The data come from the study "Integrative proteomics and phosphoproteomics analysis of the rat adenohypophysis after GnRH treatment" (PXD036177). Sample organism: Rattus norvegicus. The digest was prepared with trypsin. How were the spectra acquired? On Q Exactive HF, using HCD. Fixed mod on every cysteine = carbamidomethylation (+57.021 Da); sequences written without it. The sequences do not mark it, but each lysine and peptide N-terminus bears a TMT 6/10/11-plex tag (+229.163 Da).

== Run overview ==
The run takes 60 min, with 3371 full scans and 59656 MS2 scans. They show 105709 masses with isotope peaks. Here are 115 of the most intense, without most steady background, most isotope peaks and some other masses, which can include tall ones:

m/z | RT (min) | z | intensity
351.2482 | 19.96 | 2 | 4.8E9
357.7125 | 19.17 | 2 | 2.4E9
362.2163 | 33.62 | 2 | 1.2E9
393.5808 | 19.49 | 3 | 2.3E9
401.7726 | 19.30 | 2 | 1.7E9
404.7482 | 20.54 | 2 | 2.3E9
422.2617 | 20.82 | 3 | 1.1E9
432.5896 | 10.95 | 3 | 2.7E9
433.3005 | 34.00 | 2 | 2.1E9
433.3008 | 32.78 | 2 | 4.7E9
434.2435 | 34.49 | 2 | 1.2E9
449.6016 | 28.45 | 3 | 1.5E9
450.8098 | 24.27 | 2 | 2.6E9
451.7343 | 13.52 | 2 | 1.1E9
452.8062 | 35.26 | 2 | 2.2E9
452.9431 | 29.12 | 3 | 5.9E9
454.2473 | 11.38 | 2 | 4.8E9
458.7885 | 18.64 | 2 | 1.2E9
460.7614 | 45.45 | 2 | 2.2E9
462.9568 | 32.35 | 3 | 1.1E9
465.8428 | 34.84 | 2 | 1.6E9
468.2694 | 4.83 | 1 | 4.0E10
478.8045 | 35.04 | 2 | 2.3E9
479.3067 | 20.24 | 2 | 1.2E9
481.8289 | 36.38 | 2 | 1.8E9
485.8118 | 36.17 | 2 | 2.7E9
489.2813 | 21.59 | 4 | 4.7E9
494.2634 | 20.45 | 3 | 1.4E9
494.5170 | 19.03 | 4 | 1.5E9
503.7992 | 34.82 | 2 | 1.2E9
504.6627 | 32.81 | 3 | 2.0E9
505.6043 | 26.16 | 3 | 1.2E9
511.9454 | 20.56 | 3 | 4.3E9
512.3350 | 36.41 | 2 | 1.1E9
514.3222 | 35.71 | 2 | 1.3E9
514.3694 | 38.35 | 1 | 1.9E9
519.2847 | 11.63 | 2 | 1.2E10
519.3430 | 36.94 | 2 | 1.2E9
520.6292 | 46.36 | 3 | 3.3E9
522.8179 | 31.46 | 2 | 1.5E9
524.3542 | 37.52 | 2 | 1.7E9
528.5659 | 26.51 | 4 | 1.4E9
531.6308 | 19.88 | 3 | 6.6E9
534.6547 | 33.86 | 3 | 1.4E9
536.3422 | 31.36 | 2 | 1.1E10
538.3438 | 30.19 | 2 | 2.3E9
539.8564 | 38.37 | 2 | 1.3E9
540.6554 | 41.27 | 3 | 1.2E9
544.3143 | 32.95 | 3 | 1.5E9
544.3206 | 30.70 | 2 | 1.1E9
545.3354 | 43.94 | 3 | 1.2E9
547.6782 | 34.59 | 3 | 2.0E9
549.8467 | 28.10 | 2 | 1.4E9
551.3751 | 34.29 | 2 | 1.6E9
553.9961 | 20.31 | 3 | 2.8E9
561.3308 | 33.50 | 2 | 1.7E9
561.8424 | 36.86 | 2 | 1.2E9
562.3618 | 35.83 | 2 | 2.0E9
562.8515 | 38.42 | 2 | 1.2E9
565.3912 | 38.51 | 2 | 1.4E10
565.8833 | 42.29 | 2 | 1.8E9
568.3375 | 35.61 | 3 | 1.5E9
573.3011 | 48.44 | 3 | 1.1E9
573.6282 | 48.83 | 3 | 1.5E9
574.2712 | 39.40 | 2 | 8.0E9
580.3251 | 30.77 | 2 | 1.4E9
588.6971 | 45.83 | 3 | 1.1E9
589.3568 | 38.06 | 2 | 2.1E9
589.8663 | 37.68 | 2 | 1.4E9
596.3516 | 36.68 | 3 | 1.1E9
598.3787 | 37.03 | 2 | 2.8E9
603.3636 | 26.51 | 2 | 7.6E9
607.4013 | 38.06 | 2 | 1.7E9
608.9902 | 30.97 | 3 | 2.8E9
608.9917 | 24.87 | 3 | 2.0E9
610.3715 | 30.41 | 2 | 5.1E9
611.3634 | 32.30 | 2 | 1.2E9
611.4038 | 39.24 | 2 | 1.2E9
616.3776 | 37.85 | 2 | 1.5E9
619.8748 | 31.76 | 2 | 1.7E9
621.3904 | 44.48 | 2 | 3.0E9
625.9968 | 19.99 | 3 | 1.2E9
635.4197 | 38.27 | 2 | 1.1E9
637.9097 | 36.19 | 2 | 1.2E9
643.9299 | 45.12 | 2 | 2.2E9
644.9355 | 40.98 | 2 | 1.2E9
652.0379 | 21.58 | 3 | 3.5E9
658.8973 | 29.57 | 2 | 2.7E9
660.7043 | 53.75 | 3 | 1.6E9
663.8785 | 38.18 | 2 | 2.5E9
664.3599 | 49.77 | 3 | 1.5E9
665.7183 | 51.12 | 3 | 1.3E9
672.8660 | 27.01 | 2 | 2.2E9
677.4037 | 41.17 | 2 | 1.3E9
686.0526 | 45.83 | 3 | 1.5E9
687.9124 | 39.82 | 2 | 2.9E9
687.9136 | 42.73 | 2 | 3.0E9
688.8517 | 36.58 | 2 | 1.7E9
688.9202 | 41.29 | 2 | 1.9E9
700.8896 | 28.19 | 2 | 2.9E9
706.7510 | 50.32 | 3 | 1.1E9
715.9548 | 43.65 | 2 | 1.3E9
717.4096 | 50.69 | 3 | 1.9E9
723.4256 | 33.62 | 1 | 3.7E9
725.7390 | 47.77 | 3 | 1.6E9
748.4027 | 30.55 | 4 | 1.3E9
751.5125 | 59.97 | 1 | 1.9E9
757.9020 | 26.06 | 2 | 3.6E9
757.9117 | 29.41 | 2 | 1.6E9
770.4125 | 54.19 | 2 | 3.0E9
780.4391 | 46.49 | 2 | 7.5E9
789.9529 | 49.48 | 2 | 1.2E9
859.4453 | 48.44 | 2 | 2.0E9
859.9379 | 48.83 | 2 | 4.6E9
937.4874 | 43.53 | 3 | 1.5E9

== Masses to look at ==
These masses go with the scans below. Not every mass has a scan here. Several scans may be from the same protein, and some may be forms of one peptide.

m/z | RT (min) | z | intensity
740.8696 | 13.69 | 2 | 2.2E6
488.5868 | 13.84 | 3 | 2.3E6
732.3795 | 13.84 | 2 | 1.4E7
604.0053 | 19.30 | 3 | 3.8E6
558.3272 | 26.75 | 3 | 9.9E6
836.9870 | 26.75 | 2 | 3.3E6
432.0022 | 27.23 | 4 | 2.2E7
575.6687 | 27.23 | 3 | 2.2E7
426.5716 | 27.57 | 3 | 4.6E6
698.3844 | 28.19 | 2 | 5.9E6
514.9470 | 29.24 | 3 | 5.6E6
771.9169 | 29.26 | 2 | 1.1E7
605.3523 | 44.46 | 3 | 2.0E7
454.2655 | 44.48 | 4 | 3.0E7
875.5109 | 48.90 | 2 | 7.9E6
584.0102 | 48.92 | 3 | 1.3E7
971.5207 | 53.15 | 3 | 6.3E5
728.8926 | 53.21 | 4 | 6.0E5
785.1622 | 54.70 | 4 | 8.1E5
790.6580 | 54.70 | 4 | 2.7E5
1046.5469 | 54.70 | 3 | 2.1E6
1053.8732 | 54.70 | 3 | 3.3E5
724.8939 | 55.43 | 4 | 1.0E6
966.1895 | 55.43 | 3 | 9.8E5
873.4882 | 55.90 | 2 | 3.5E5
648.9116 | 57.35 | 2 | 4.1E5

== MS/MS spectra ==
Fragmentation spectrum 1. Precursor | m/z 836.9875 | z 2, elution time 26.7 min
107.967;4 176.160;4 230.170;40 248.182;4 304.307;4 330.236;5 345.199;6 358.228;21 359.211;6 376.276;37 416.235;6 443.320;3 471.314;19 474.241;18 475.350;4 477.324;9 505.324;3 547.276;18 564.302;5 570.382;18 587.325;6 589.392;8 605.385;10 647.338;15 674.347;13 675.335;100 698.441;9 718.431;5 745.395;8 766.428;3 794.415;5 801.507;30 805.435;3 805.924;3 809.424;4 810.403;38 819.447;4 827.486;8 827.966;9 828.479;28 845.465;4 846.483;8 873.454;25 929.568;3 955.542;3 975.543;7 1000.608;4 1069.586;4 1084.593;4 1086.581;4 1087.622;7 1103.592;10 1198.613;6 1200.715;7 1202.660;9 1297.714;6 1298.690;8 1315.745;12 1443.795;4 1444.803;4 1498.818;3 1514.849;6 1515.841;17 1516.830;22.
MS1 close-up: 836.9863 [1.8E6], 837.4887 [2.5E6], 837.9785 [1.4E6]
Annotated peaks: 230.170: tag ion | 376.276: y1 | 828.479: precursor-NH3^2 | 358.228: b1 | 471.314: b2 | 570.382: b3 | 1315.745: y9 | 1103.592: y7 | 1202.660: y8 | 698.441: b4 | 827.486: b5 | 589.392: y3 | 846.483: y5 | 975.543: y6 | 718.431: y4 | 330.236: a1 | 475.350: y2 | 1084.593: b7 | 443.320: a2 | 955.542: b6
Leading candidate: QLVQEQENVK [confident]
Protein: Desmoplakin (Dsp, F1LMV6)

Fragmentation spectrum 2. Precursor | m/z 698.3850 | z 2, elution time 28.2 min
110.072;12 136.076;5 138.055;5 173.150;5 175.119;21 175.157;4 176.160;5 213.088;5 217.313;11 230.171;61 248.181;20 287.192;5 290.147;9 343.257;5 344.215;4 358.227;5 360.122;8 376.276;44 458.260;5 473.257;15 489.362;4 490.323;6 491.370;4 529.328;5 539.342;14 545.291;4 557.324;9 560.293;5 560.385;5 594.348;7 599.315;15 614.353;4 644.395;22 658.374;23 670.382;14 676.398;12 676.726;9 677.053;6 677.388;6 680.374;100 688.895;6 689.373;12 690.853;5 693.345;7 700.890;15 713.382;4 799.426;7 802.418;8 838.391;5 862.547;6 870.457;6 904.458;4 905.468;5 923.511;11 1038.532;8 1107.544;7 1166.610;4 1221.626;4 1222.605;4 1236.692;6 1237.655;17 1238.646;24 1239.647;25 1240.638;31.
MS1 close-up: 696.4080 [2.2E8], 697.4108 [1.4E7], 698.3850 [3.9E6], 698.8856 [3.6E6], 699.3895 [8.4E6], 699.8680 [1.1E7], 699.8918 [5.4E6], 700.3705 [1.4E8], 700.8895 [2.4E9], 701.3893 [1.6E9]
Annotated peaks: 230.171: tag ion | 376.276: y1 | 473.257: b2 | 689.373: precursor-H2O^2 | 923.511: y6 | 802.418: b5 | 1038.532: y7 | 594.348: y3 | 358.227: b1 | 560.293: b3
Leading candidate: QDSLESMK [confident]
Protein: Desmoplakin (Dsp, F1LMV6)

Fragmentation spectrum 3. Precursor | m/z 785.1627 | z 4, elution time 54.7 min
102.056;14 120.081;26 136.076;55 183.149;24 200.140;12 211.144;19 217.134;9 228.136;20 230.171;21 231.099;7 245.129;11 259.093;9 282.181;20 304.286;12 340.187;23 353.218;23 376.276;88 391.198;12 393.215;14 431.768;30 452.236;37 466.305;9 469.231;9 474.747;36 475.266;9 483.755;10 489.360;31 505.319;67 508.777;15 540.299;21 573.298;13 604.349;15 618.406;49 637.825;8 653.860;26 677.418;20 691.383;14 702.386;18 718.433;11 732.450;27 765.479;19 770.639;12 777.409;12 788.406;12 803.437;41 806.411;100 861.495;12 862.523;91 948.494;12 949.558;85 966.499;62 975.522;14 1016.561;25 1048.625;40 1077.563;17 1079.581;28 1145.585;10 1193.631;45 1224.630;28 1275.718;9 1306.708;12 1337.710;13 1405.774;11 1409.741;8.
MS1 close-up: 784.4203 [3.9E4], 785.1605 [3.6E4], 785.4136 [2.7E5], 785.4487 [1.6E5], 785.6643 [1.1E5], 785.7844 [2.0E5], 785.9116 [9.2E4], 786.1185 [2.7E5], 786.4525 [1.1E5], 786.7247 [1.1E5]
Annotated peaks: 806.411: b6 | 376.276: y1 | 505.319: y2 | 618.406: y3 | 1224.630: y8 | 732.450: y4 | 120.081: immonium F | 1016.561: b8 | 353.218: int PIAA | 340.187: int PLE | 230.171: tag ion | 282.181: int PIA | 1077.563: y7 | 604.349: b4 | 102.056: immonium E | 691.383: b5 | 1337.710: y9 | 788.406: b6-H2O | 861.495: y5 | 1145.585: b9 | 469.231: int PLEE | 466.305: int PIAAI
Leading candidate: SSSLSDPLEESSPIAAIFDTENLEK [confident]
Protein: Desmoplakin (Dsp, F1LMV6)
Further peaks fit a co-eluting peptide: EETLTYLNIVSPFELK/3 at m/z 785.45, with 489.360: y2 | 702.386: b4 | 803.437: b5 | 862.523: y5 | 949.558: y6 | 966.499: b6 | 1048.625: y7 | 1079.581: b7 | 1193.631: b8 | 1306.708: b9 | 1405.774: b10

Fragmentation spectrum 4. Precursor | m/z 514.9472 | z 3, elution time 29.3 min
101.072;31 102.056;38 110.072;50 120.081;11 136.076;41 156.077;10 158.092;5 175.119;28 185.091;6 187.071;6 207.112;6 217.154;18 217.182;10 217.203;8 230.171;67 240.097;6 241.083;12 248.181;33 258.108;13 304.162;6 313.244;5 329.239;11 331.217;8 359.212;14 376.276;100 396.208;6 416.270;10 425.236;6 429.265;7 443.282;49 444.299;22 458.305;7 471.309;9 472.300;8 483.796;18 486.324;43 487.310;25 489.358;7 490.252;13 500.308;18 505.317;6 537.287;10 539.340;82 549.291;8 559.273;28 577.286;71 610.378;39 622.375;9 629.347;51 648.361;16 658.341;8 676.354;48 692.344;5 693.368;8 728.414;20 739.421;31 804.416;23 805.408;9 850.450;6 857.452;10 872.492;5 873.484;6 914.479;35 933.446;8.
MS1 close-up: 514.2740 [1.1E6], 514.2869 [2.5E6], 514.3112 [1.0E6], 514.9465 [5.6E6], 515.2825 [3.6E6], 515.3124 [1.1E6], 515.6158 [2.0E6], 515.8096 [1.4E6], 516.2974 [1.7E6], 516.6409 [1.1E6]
Annotated peaks: 376.276: y1 | 539.340: y2 | 577.286: b3 | 230.171: tag ion | 676.354: b4 | 136.076: immonium Y | 610.378: y3 | 102.056: immonium E | 739.421: y4 | 101.072: immonium Q | 559.273: b3-H2O | 804.416: b5 | 648.361: a4 | 359.212: b1 | 490.252: b2 | 549.291: a3 | 933.446: b6 | 658.341: b4-H2O | 331.217: a1 | 850.450: y5-NH3 | 425.236: y5-H2O^2
Leading candidate: EMSVQEAYK [confident]
Protein: Desmoplakin (Dsp, F1LMV6)

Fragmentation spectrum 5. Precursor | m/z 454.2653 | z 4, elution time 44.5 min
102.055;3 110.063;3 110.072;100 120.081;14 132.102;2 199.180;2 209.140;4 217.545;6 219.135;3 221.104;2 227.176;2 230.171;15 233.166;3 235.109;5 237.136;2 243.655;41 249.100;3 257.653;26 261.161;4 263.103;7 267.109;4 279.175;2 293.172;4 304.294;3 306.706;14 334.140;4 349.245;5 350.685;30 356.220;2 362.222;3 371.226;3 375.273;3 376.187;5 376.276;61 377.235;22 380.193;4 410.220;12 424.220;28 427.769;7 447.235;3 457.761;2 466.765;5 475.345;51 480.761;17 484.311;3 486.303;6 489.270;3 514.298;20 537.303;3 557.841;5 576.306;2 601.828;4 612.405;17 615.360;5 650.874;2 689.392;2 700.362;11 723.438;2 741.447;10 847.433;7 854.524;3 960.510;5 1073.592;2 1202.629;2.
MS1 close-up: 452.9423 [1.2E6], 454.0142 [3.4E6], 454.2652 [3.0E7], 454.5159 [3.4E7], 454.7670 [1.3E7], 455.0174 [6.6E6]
Annotated peaks: 110.072: immonium H | 376.276: y1 | 475.345: y2 | 350.685: b4^2 | 424.220: b5^2 | 257.653: b2^2 | 377.235: b1 | 514.298: b2 | 612.405: y3 | 480.761: b6^2 | 230.171: tag ion | 306.706: y3^2 | 120.081: immonium F | 700.362: b4 | 741.447: y4 | 847.433: b5 | 263.103: int DF | 427.769: y5^2 | 486.303: a2 | 615.360: y8^2 | 557.841: y7^2 | 960.510: b6 | 349.245: a1 | 376.187: int DFL | 235.109: int DF-CO | 261.161: int FL | 334.140: int ADF | 293.172: b3^2 | 267.109: int EH | 209.140: int HV-CO | 601.828: b8^2 | 380.193: int LEH | 249.100: int EH-H2O | 233.166: int FL-CO | 854.524: y5 | 447.235: b9^3 | 102.055: immonium E | 371.226: y4^2 | 484.311: y6^2 | 362.222: y4-H2O^2 | 489.270: int DFLL | 537.303: b7^2 | 650.874: y9^2 | 227.176: int LL | 237.136: int HV | 723.438: y4-H2O | 1202.629: b8 | 199.180: int LL-CO | 1073.592: b7 | 356.220: int LLE
Leading candidate: FHADFLLEHVK [confident]
Protein: Biphenyl hydrolase-like (Serine hydrolase) (Bphl, Q3B8N9)

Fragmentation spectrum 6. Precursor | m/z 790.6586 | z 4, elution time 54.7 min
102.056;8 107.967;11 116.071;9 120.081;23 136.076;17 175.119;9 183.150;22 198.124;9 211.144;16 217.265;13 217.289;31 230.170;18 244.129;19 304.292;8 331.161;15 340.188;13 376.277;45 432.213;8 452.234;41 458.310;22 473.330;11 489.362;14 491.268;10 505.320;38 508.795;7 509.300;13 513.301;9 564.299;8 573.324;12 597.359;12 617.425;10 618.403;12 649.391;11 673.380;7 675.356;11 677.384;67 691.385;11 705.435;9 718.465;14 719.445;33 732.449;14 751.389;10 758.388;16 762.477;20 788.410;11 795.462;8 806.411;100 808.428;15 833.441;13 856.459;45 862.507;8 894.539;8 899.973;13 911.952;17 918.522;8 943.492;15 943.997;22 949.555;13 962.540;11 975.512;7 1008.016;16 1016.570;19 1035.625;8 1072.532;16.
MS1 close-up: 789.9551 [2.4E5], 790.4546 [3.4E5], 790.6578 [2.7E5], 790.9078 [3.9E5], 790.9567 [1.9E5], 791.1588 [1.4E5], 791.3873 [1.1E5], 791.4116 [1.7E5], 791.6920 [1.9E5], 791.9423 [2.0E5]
Relative to scan 3, this peptide measures about 21.98 Da heavier. Shared peaks include that scan's b5, b6, y1, y2, y3 and y4.
Annotated peaks: 806.411: b6 | 856.459: y13^2 | 376.277: y1 | 505.320: y2 | 120.081: immonium F | 943.997: y15^2 13C | 230.170: tag ion | 1072.532: y17^2 | 1008.016: y16^2 | 943.492: y15^2 | 732.449: y4 | 340.188: int PLE | 899.973: y14^2 | 618.403: y3 | 691.385: b5 | 962.540: y6 | 491.268: b3 | 751.389: y11^2 | 102.056: immonium E | 673.380: b5-H2O
Leading candidate: SSSLSDPLEESSPIAAIFDTENLEK, carrying a sodium ion in place of a proton (+21.982 Da) at an undetermined site [probable]
Protein: Desmoplakin (Dsp, F1LMV6)

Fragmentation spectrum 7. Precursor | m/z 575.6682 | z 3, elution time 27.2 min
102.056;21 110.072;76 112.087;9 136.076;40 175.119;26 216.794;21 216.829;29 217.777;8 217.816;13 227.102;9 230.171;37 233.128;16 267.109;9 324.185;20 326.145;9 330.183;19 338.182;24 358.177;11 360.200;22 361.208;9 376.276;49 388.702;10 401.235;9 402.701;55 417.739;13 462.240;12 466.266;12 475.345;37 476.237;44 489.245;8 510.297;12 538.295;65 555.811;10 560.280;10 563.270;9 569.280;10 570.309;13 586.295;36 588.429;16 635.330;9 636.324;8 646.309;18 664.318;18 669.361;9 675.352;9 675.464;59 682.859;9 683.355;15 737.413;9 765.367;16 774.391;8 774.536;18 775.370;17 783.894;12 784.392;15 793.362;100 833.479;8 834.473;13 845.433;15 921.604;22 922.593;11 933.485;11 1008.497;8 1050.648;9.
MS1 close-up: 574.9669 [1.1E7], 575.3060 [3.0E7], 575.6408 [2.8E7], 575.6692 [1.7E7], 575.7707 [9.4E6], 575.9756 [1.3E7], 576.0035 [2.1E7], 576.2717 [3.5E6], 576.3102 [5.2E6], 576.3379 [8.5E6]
Annotated peaks: 110.072: immonium H | 538.295: b3 | 675.464: y4 | 402.701: b5^2 | 376.276: y1 | 476.237: b6^2 | 475.345: y2 | 230.171: tag ion | 338.182: b4^2 | 921.604: y6 | 102.056: immonium E | 774.536: y5 | 588.429: y3 | 510.297: a3 | 560.280: b8-H2O^2 | 569.280: b8^2 | 401.235: b2 | 1050.648: y7 | 675.352: b4 | 267.109: int HE
Leading candidate: GNHHEFVSLVK [confident]
Protein: Similar to Vacuolar protein sorting 26 homolog (VPS26 protein homolog), isoform CRA_a (Vps26b, M0R4K2)

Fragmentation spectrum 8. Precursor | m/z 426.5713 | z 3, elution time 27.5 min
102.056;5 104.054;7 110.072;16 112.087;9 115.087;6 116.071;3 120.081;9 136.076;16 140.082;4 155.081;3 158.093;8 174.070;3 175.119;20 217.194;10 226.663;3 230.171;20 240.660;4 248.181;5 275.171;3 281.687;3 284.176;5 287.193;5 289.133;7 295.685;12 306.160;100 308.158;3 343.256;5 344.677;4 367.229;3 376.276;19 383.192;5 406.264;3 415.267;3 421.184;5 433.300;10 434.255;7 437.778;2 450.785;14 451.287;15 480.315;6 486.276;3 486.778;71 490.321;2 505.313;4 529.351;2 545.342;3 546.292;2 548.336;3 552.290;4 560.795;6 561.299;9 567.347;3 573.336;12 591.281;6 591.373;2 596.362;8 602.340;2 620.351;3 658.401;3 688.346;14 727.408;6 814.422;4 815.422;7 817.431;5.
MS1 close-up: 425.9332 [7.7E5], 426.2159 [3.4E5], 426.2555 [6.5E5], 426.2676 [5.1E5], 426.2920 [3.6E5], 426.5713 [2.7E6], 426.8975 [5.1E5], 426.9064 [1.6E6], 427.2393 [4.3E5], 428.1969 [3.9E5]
Annotated peaks: 306.160: y2 | 486.778: b7^2 | 230.171: tag ion | 175.119: y1 | 688.346: y6 | 295.685: b3^2 | 573.336: b3-NH3 | 120.081: immonium F | 112.087: immonium R-NH3 | 158.093: y1-NH3 | 289.133: y2-NH3 | 104.054: immonium M | 727.408: b5-NH3 | 421.184: y3 | 383.192: int PGLD | 287.193: b1 | 344.677: y6^2 | 406.264: a2 | 155.081: int PG
Leading candidate: GFRPGLDMR [confident]
Protein: PPFIA binding protein 1 (Ppfibp1, A0A8I6ATF2)

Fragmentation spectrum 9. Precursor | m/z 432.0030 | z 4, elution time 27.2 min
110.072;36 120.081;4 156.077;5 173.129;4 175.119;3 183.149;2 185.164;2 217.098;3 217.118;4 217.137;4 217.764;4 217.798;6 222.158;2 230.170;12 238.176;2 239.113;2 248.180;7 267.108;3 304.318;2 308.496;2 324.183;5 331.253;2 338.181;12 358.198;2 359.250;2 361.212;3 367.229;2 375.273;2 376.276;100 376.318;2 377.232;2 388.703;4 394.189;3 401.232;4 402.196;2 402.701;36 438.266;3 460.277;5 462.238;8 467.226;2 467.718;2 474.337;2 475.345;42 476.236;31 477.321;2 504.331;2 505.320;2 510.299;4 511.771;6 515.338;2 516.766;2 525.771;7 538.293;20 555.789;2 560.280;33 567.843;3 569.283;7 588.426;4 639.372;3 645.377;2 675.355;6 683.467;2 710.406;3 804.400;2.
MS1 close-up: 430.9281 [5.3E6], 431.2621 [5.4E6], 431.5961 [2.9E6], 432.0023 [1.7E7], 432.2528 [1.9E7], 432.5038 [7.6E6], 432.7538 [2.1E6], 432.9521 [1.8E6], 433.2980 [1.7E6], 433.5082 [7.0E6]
The same neutral mass as scan 7, in a different charge state and at about the same time. Shared peaks include that scan's b4, b4^2, b5^2, b6^2, b8^2, y1, y2 and y3.
Annotated peaks: 376.276: y1 | 475.345: y2 | 402.701: b5^2 | 110.072: immonium H | 560.280: b8-H2O^2 | 476.236: b6^2 | 538.293: b3 | 338.181: b4^2 | 230.170: tag ion | 525.771: b7^2 | 569.283: b8^2 | 675.355: b4 | 120.081: immonium F | 510.299: a3 | 588.426: y3 | 401.232: b2 | 394.189: b5-NH3^2 | 267.108: int HE | 359.250: y1-NH3 | 238.176: y2^2 | 804.400: b5 | 516.766: b7-H2O^2 | 467.226: b6-H2O^2 | 467.718: b6-NH3^2 | 239.113: int HE-CO
Leading candidate: GNHHEFVSLVK [confident]
Protein: Similar to Vacuolar protein sorting 26 homolog (VPS26 protein homolog), isoform CRA_a (Vps26b, M0R4K2)

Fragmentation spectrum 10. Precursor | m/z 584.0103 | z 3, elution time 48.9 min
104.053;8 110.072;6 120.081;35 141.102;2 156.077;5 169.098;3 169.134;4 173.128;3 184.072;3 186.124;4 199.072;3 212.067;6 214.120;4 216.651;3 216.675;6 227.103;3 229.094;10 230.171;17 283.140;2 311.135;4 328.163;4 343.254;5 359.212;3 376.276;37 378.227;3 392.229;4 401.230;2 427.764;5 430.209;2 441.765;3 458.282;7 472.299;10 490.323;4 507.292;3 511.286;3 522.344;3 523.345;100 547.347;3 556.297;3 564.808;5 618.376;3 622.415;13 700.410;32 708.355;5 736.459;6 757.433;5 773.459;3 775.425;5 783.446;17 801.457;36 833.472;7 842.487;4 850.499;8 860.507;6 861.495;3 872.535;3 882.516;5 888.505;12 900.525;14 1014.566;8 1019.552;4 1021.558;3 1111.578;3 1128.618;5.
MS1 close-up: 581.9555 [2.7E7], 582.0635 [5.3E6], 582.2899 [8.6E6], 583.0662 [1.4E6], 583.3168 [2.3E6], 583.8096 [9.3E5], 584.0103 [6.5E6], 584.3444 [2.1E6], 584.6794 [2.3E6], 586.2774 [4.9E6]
Annotated peaks: 523.345: y2 | 376.276: y1 | 801.457: b5 | 120.081: immonium F | 700.410: b4 | 783.446: b5-H2O | 230.171: tag ion | 900.525: b6 | 622.415: y3 | 472.299: b2 | 229.094: int NN | 1014.566: b7 | 850.499: y5 | 833.472: y5-NH3 | 736.459: y4 | 882.516: b6-H2O | 1128.618: b8 | 186.124: int VN-CO | 214.120: int VN | 328.163: int VNN | 359.212: b1 | 872.535: a6 | 1111.578: b8-NH3 | 773.459: a5
Leading candidate: ELLDTVNNVFK [confident]
Protein: Programmed cell death protein 10 (Pdcd10, Q6NX65)

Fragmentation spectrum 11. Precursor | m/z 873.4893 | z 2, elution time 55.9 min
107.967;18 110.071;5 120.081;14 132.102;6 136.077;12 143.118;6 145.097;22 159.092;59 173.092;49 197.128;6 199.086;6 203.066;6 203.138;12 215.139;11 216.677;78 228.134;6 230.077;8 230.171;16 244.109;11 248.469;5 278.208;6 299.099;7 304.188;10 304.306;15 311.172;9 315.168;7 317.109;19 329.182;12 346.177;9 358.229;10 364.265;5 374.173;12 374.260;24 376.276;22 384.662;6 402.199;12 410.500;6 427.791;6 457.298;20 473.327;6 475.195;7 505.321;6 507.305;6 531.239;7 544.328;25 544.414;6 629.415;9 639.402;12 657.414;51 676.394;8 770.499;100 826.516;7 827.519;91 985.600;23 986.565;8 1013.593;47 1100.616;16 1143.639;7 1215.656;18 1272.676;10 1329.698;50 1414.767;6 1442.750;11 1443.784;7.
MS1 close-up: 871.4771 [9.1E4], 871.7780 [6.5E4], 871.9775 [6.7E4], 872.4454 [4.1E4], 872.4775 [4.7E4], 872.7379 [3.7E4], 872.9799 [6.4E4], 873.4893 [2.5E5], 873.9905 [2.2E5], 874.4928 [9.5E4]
Annotated peaks: 770.499: b5 | 827.519: b6 | 159.092: immonium W | 657.414: b4 | 1329.698: b11 | 173.092: int TA | 1013.593: b7 | 544.328: b3 | 985.600: a7 | 145.097: int TA-CO | 457.298: b2 | 317.109: int SDGG | 1215.656: b9 | 230.171: tag ion | 1100.616: b8 | 329.182: int GGIT | 203.138: y2 | 639.402: b4-H2O | 215.139: int IT | 244.109: int GW | 304.188: y3 | 358.229: b1 | 1272.676: b10 | 629.415: a4 | 230.077: int DGG | 228.134: int GGI | 132.102: y1 | 197.128: int IT-H2O | 203.066: int SD
Leading candidate: QVSLLGWSDGGITAL [confident]
Protein: Biphenyl hydrolase-like (Serine hydrolase) (Bphl, Q3B8N9)

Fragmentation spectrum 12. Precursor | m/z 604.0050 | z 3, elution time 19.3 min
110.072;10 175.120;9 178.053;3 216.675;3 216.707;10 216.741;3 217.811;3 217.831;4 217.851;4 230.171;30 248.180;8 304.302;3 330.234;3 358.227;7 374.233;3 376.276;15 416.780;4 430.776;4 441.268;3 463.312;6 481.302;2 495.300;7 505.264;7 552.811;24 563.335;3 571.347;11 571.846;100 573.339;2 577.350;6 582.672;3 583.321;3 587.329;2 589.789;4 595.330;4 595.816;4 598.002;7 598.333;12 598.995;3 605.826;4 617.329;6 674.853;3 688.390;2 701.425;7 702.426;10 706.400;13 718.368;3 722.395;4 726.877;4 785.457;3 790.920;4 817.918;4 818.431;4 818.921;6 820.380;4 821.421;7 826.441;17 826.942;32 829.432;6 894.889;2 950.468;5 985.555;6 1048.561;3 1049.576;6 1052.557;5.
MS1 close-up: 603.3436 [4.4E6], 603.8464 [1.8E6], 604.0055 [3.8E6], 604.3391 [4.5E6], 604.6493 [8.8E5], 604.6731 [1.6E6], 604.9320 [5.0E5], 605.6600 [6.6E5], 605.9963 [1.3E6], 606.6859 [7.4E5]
Annotated peaks: 230.171: tag ion | 552.811: b5^2 | 376.276: y1 | 706.400: y4 | 598.333: precursor-NH3^3 | 598.002: precursor-H2O^3 | 821.421: y5 | 495.300: b4^2 | 577.350: y3 | 463.312: y2 | 617.329: b6^2 | 950.468: y6 | 430.776: b3^2 | 374.233: b2^2 | 688.390: y4-H2O
Leading candidate: KCLEDENSK [confident]
Protein: Desmoplakin (Dsp, F1LMV6)

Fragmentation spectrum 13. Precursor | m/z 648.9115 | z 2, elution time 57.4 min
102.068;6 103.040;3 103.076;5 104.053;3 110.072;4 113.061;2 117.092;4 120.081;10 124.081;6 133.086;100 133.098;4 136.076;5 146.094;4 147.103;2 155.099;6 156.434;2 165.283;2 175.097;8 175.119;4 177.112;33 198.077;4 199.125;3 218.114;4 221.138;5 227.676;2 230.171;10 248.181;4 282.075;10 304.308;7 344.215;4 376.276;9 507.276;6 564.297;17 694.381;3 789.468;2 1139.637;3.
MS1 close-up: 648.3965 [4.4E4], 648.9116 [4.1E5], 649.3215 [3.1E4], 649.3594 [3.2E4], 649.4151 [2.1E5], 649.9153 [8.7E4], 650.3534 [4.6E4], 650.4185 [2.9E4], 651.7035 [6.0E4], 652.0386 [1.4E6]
Annotated peaks: no ion series assigned
Leading candidate: no reliable match

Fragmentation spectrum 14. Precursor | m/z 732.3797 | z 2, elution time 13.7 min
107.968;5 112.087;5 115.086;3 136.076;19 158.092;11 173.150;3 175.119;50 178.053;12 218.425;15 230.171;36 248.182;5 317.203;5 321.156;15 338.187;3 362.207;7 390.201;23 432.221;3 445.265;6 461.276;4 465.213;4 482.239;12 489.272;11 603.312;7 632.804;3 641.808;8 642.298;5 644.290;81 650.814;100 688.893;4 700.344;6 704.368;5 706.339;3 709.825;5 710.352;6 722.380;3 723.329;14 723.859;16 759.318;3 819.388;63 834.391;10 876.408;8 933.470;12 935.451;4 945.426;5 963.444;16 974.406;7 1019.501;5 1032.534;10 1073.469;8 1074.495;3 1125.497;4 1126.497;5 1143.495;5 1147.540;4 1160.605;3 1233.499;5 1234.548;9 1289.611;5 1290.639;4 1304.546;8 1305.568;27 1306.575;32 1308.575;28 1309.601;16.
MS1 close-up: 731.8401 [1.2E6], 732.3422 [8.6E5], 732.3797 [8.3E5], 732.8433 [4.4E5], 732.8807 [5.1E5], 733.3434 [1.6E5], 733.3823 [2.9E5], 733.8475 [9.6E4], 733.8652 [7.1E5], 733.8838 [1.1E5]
Annotated peaks: 175.119: y1 | 230.171: tag ion | 723.859: precursor-NH3^2 | 933.470: b6 | 158.092: y1-NH3 | 834.391: b5 | 1032.534: b7 | 445.265: b2 | 317.203: b1 | 112.087: immonium R-NH3 | 1019.501: y8 | 1289.611: b9 | 1147.540: y9 | 706.339: b4 | 432.221: y3 | 1160.605: b8
Leading candidate: SQCTQVVQER [confident]
Protein: Desmoplakin (Dsp, F1LMV6)

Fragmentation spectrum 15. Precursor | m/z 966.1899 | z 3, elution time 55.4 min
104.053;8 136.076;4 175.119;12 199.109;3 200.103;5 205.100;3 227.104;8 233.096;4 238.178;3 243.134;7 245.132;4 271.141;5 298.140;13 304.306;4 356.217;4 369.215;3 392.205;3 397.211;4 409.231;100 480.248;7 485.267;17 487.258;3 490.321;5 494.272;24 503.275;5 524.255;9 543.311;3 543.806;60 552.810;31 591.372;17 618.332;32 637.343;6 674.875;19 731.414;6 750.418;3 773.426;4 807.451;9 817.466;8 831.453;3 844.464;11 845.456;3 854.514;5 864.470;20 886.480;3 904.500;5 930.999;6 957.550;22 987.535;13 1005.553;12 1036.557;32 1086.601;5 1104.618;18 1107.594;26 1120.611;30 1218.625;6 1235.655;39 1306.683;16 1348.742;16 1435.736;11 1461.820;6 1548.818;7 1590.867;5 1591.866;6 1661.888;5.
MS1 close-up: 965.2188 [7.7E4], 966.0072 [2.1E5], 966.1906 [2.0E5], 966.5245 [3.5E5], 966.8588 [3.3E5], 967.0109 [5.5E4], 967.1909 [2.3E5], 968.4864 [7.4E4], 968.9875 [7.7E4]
Annotated peaks: 409.231: y3 | 1235.655: b9 | 618.332: y12^2 | 1036.557: y10 | 1107.594: y11 | 864.470: y8 | 1104.618: b8 | 591.372: b3 | 1306.683: y13 | 1348.742: b10 | 987.535: b7-H2O | 175.119: y1 | 1005.553: b7 | 1435.736: y14 | 524.255: y4 | 807.451: y7 | 227.104: int PE | 104.053: immonium M | 817.466: b5 | 1548.818: y15 | 243.134: int LE | 1461.820: b11 | 637.343: y5 | 1591.866: b12 13C | 1218.625: y12-NH3 | 271.141: int AQA | 1590.867: b12 | 490.321: b2 | 1086.601: b8-H2O | 200.103: int AQ | 904.500: b6 | 245.132: int ML | 356.217: int LLE | 392.205: y3-NH3 | 199.109: int TP | 831.453: y16^2 | 487.258: int MLLE | 886.480: b6-H2O
Leading candidate: FITPESTVMLLEAQAATGGIIDPHR [confident]
Protein: Desmoplakin (Dsp, F1LMV6)

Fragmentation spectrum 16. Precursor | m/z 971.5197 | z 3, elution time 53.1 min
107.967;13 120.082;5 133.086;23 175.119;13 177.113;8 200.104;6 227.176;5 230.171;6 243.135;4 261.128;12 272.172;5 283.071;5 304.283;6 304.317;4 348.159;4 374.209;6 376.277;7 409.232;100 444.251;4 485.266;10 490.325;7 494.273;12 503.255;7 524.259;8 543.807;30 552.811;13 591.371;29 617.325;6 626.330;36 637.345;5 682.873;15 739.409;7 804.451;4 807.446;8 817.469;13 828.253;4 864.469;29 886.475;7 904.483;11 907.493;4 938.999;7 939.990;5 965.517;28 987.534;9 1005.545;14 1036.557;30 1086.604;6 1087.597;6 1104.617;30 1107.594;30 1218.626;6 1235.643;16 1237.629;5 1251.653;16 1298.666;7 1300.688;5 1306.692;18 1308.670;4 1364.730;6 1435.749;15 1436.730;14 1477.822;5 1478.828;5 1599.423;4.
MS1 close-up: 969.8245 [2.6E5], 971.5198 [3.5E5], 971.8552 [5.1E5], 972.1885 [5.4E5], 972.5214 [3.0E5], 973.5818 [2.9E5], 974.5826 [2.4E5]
Compared with scan 15, this peptide measures about 15.99 Da heavier. Shared peaks include that scan's y3, y4, y5, y7, y8, y10, y11 and y13. Moved by the same mass: scan 15's b9 to 1251.653, b10 to 1364.730, b11 to 1477.822.
Annotated peaks: 409.232: y3 | 1104.617: b8 | 1036.557: y10 | 1107.594: y11 | 591.371: b3 | 864.469: y8 | 965.517: y9 | 1306.692: y13 | 1251.653: b9 | 1235.643: y12 | 1005.545: b7 | 175.119: y1 | 817.469: b5 | 261.128: int M[Oxidation]L | 987.534: b7-H2O | 524.259: y4 | 807.446: y7 | 503.255: int M[Oxidation]LLE | 490.325: b2 | 374.209: int M[Oxidation]LL | 230.171: tag ion | 200.104: int AQ | 1218.626: y12-NH3 | 1364.730: b10 | 1086.604: b8-H2O | 1478.828: b11 13C | 637.345: y5 | 1477.822: b11 | 120.082: immonium F | 227.176: int LL | 243.135: int LE | 348.159: int TVM[Oxidation]
Leading candidate: FITPESTVM[Oxidation]LLEAQAATGGIIDPHR [confident]
Protein: Desmoplakin (Dsp, F1LMV6)

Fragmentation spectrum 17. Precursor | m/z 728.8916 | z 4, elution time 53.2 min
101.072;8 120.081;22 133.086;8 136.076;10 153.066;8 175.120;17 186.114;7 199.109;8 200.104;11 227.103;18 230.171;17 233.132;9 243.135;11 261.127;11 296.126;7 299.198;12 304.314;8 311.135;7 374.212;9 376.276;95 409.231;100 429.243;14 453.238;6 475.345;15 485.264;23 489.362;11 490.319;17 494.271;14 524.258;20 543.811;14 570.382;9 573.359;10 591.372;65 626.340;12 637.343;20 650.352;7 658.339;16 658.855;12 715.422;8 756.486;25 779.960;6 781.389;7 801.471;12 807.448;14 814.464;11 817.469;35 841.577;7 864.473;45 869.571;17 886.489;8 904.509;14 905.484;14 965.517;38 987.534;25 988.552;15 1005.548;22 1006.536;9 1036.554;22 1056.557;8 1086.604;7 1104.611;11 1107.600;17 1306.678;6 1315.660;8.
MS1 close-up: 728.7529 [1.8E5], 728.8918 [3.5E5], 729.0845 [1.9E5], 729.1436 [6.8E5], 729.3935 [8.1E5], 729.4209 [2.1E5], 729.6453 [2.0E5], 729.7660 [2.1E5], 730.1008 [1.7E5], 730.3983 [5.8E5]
Same neutral mass as scan 16, in a different charge state and at about the same time. Recurring here: scan 16's y4, y5, y7, y8, y9, y10, y11 and y13.
Annotated peaks: 409.231: y3 | 591.372: b3 | 864.473: y8 | 965.517: y9 | 817.469: b5 | 987.534: b7-H2O | 120.081: immonium F | 1005.548: b7 | 1036.554: y10 | 524.258: y4 | 637.343: y5 | 227.103: int PE | 1107.600: y11 | 230.171: tag ion | 490.319: b2 | 175.120: y1 | 807.448: y7 | 904.509: b6 | 261.127: int M[Oxidation]L | 1104.611: b8 | 200.104: int AQ | 243.135: int LE | 573.359: b3-H2O | 374.212: int M[Oxidation]LL | 233.132: int M[Oxidation]L-CO | 199.109: int TP | 101.072: immonium Q | 886.489: b6-H2O | 1086.604: b8-H2O | 1306.678: y13
Leading candidate: FITPESTVM[Oxidation]LLEAQAATGGIIDPHR [confident]
Protein: Desmoplakin (Dsp, F1LMV6)

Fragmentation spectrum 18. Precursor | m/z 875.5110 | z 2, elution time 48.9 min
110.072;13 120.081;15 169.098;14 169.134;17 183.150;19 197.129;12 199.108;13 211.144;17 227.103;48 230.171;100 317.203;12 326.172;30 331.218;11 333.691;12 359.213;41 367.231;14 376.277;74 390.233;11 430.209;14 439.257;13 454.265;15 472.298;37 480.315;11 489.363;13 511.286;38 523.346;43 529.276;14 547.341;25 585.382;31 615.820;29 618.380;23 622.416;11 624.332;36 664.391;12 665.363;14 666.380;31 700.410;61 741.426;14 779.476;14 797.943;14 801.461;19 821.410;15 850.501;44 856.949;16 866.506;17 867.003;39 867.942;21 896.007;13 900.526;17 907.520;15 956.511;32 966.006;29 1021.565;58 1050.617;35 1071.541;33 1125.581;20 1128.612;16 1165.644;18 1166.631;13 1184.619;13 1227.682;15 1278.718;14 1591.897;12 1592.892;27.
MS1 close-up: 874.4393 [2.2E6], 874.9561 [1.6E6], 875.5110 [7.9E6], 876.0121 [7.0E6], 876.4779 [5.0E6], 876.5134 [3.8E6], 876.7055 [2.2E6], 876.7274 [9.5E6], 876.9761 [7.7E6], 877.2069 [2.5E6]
Same neutral mass as scan 10, in a different charge state and at about the same time. Shared peaks include scan 10's b4, b5, b6, b8, y1, y2, y3 and y5.
Annotated peaks: 230.171: tag ion | 376.277: y1 | 700.410: b4 | 850.501: y5 | 523.346: y2 | 359.213: b1 | 867.003: precursor-NH3^2 | 472.298: b2 | 1050.617: y7 | 585.382: b3 | 801.461: b5 | 1165.644: y8 | 866.506: precursor-H2O^2 | 900.526: b6 | 1128.612: b8 | 1227.682: b9 | 120.081: immonium F | 1278.718: y9 | 622.416: y3 | 331.218: a1
Leading candidate: ELLDTVNNVFK [confident]
Protein: Programmed cell death protein 10 (Pdcd10, Q6NX65)

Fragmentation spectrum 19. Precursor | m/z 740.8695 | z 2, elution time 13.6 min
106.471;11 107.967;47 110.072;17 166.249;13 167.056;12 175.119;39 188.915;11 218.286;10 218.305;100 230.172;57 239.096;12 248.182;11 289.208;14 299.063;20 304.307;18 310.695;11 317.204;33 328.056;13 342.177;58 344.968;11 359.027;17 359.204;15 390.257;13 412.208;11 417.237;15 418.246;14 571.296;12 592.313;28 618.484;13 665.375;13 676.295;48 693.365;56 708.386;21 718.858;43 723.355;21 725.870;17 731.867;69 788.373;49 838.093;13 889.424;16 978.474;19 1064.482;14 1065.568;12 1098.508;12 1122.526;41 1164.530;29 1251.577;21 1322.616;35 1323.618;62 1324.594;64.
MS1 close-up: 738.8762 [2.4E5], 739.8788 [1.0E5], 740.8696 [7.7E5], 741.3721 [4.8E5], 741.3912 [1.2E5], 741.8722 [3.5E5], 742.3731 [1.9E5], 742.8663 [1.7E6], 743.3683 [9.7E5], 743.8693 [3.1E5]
Annotated peaks: 731.867: precursor-H2O^2 | 342.177: y3-NH3 | 230.172: tag ion | 693.365: b5 | 788.373: y8 | 1122.526: b10 | 175.119: y1 | 317.204: b1 | 1164.530: y12 | 592.313: b4 | 978.474: b8 | 889.424: y9 | 359.204: y3 | 289.208: a1 | 418.246: b2 | 390.257: a2
Leading candidate: STSSTPGMGSPSR [confident]
Protein: PPFIA binding protein 1 (Ppfibp1, A0A8I6ATF2)

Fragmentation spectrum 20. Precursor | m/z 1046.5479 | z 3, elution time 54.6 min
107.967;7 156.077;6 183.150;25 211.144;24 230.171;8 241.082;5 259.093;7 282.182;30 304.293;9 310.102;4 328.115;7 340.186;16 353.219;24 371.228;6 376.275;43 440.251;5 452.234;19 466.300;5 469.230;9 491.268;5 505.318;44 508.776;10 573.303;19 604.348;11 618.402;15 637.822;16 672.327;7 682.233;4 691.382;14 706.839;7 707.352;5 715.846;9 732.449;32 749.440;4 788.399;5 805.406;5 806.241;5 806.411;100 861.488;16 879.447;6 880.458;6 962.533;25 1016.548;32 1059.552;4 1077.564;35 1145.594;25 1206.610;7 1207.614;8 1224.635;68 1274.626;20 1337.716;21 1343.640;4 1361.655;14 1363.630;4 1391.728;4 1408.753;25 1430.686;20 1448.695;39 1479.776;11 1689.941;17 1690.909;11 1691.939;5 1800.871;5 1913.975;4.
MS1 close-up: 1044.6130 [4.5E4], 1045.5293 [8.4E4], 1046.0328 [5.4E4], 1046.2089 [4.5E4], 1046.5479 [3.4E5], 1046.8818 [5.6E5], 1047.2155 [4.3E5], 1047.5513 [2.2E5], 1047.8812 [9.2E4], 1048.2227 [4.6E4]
The same neutral mass as scan 3, at another charge and at about the same time. Shared peaks include scan 3's y1, y2, y3, y4, y5, y7, y8 and y9.
Annotated peaks: 806.411: b6 | 1224.635: y8 | 505.318: y2 | 376.275: y1 | 1448.695: b12 | 1077.564: y7 | 1016.548: b8 | 732.449: y4 | 282.182: int PIA | 962.533: y6 | 183.150: int PL-CO | 1408.753: y10 | 1145.594: b9 | 353.219: int PIAA | 211.144: int PL | 1337.716: y9 | 1430.686: b12-H2O | 1274.626: b10 | 1689.941: y13 | 340.186: int PLE | 861.488: y5 | 618.402: y3 | 691.382: b5 | 1361.655: b11 | 1479.776: y11 | 604.348: b4 | 469.230: int PLEE | 230.171: tag ion | 1207.614: y8-NH3 | 259.093: int EE | 1206.610: y8-H2O | 880.458: y14-NH3^2 | 491.268: b3 | 466.300: int PIAAI | 788.399: b6-H2O | 241.082: int EE-H2O | 1059.552: y7-H2O | 1343.640: b11-H2O | 1391.728: y10-NH3 | 1913.975: b17
Leading candidate: SSSLSDPLEESSPIAAIFDTENLEK [confident]
Protein: Desmoplakin (Dsp, F1LMV6)

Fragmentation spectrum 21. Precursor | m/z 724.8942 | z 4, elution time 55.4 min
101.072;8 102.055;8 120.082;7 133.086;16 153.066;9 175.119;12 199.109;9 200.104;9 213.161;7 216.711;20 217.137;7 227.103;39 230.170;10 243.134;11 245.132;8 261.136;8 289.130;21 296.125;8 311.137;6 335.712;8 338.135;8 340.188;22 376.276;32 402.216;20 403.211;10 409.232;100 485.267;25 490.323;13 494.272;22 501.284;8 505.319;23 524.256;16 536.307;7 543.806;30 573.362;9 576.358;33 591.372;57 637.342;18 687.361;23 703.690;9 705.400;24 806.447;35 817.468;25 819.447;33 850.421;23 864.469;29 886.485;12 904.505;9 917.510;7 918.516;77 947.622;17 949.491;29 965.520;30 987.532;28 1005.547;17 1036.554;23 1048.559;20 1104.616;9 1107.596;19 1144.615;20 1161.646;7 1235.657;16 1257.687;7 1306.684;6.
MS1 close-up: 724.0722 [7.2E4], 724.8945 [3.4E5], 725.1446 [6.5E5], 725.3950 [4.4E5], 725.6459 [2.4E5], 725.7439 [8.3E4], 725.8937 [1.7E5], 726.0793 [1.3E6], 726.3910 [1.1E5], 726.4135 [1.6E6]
Same neutral mass as scan 15, in a different charge state and at about the same time. The peaks in common include scan 15's y1, y3, y4, y5, y8, y10, y11 and y13.
Annotated peaks: 409.232: y3 | 591.372: b3 | 965.520: y9 | 864.469: y8 | 987.532: b7-H2O | 817.468: b5 | 1036.554: y10 | 1107.596: y11 | 637.342: y5 | 1005.547: b7 | 1235.657: b9 | 524.256: y4 | 490.323: b2 | 175.119: y1 | 886.485: b6-H2O | 230.170: tag ion | 1104.616: b8 | 904.505: b6 | 573.362: b3-H2O | 101.072: immonium Q | 102.055: immonium E | 120.082: immonium F | 1306.684: y13
Leading candidate: FITPESTVMLLEAQAATGGIIDPHR [confident]
Protein: Desmoplakin (Dsp, F1LMV6)

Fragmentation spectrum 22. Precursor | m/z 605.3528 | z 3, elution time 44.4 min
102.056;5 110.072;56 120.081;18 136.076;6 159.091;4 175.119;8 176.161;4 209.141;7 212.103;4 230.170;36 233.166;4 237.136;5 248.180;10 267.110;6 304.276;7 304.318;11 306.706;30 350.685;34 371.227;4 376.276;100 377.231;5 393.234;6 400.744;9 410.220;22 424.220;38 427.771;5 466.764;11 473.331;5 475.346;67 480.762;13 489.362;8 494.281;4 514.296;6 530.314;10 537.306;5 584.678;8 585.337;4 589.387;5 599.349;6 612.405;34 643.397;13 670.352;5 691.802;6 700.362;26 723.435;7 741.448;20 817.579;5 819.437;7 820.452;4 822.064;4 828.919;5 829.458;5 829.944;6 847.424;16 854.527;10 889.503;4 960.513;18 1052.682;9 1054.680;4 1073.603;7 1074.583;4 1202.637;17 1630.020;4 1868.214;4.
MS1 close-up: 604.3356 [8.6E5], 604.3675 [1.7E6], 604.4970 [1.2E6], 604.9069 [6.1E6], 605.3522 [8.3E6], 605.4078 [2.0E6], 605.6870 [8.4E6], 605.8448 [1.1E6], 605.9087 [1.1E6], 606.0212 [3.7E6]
The same neutral mass as scan 5, in a different charge state and at about the same time. Recurring here: scan 5's y1, y2, y3, y3^2, y4, y4^2, y5 and y5^2.
Annotated peaks: 376.276: y1 | 475.346: y2 | 110.072: immonium H | 424.220: b5^2 | 230.170: tag ion | 612.405: y3 | 350.685: b4^2 | 306.706: y3^2 | 700.362: b4 | 741.448: y4 | 960.513: b6 | 120.081: immonium F | 1202.637: b8 | 847.424: b5 | 480.762: b6^2 | 854.527: y5 | 1073.603: b7 | 209.141: int HV-CO | 723.435: y4-H2O | 819.437: a5 | 514.296: b2 | 599.349: precursor-H2O^3 | 267.110: int EH | 427.771: y5^2 | 237.136: int HV | 537.306: b7^2 | 102.056: immonium E | 670.352: b9^2 | 585.337: b3 | 371.227: y4^2
Leading candidate: FHADFLLEHVK [confident]
Protein: Biphenyl hydrolase-like (Serine hydrolase) (Bphl, Q3B8N9)

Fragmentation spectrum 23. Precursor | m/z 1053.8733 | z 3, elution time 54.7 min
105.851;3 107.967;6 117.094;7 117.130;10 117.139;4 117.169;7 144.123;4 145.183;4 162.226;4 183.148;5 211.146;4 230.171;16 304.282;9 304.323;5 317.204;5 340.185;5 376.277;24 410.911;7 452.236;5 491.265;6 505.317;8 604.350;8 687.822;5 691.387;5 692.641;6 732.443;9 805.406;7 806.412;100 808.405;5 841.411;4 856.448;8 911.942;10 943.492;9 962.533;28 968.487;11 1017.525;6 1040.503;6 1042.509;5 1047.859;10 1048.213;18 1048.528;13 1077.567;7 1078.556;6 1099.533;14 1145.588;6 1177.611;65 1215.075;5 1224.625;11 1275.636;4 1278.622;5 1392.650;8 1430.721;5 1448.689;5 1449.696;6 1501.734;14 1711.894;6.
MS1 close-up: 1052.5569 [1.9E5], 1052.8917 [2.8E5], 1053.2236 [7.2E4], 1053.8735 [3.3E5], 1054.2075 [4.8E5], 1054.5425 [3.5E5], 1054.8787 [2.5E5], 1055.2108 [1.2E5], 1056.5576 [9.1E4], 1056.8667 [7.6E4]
Same neutral mass as scan 6, at another charge and at about the same time. Shared peaks include that scan's b5, b6, y1, y2, y4, y6, y13^2 and y15^2.
Annotated peaks: 806.412: b6 | 1177.611: y19^2 | 962.533: y6 | 376.277: y1 | 1048.213: precursor-NH3^3 | 230.171: tag ion | 1099.533: y7 | 1047.859: precursor-H2O^3 | 943.492: y15^2 | 732.443: y4 | 856.448: y13^2 | 505.317: y2 | 604.350: b4 | 1449.696: b12 13C | 491.265: b3 | 1711.894: y13 | 1145.588: b9 | 340.185: int PLE | 691.387: b5 | 317.204: b1 | 1430.721: y10 | 183.148: int PL-CO | 1278.622: y21^2 | 1448.689: b12 | 211.146: int PL
Leading candidate: SSSLSDPLEESSPIAAIFDTENLEK and a sodium ion in place of a proton (+21.982 Da), position not fixed by the fragments [probable]
Protein: Desmoplakin (Dsp, F1LMV6)

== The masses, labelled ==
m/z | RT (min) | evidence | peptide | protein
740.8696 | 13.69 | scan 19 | STSSTPGMGSPSR | Ppfibp1
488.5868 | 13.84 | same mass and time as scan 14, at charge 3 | SQCTQVVQER | Dsp
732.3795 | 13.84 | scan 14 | SQCTQVVQER | Dsp
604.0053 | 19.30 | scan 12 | KCLEDENSK | Dsp
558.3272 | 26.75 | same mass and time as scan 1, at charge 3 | QLVQEQENVK | Dsp
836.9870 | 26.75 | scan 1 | QLVQEQENVK | Dsp
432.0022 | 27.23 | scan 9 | GNHHEFVSLVK | Vps26b
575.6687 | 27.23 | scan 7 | GNHHEFVSLVK | Vps26b
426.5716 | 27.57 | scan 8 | GFRPGLDMR | Ppfibp1
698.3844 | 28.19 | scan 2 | QDSLESMK | Dsp
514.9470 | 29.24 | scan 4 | EMSVQEAYK | Dsp
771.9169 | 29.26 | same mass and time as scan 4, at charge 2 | EMSVQEAYK | Dsp
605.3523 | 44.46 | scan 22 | FHADFLLEHVK | Bphl
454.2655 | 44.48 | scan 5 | FHADFLLEHVK | Bphl
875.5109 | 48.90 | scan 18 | ELLDTVNNVFK | Pdcd10
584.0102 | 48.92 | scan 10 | ELLDTVNNVFK | Pdcd10
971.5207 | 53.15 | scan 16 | FITPESTVM[Oxidation]LLEAQAATGGIIDPHR | Dsp
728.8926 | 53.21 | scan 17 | FITPESTVM[Oxidation]LLEAQAATGGIIDPHR | Dsp
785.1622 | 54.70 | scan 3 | SSSLSDPLEESSPIAAIFDTENLEK | Dsp
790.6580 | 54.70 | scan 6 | SSSLSDPLEESSPIAAIFDTENLEK with a sodium ion in place of a proton (+21.982 Da); the site is not settled | Dsp
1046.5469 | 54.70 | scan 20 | SSSLSDPLEESSPIAAIFDTENLEK | Dsp
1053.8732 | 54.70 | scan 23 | SSSLSDPLEESSPIAAIFDTENLEK, carrying a sodium ion in place of a proton (+21.982 Da) at an undetermined site | Dsp
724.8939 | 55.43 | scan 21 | FITPESTVMLLEAQAATGGIIDPHR | Dsp
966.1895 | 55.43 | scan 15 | FITPESTVMLLEAQAATGGIIDPHR | Dsp
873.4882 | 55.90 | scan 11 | QVSLLGWSDGGITAL | Bphl
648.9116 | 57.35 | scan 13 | no label | -

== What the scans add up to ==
- Scans 1, 2, 3, 4, 6, 12, 14, 15, 16, 17, 20, 21 and 23: 7 peptides of Desmoplakin (Dsp, F1LMV6). These scans cover residues 916-923, 1505-1513, 1674-1683, 1810-1819, 2046-2070, 2483-2491 and 2613-2637 of its 2877 residues.
- Scans 5, 11 and 22: 2 peptides of Biphenyl hydrolase-like (Serine hydrolase) (Bphl, Q3B8N9). These scans cover residues 132-146 and 250-260 of its 291 residues.
- Scans 8 and 19: 2 peptides of PPFIA binding protein 1 (Ppfibp1, A0A8I6ATF2). These scans cover residues 388-400 and 952-960 of its 1022 residues.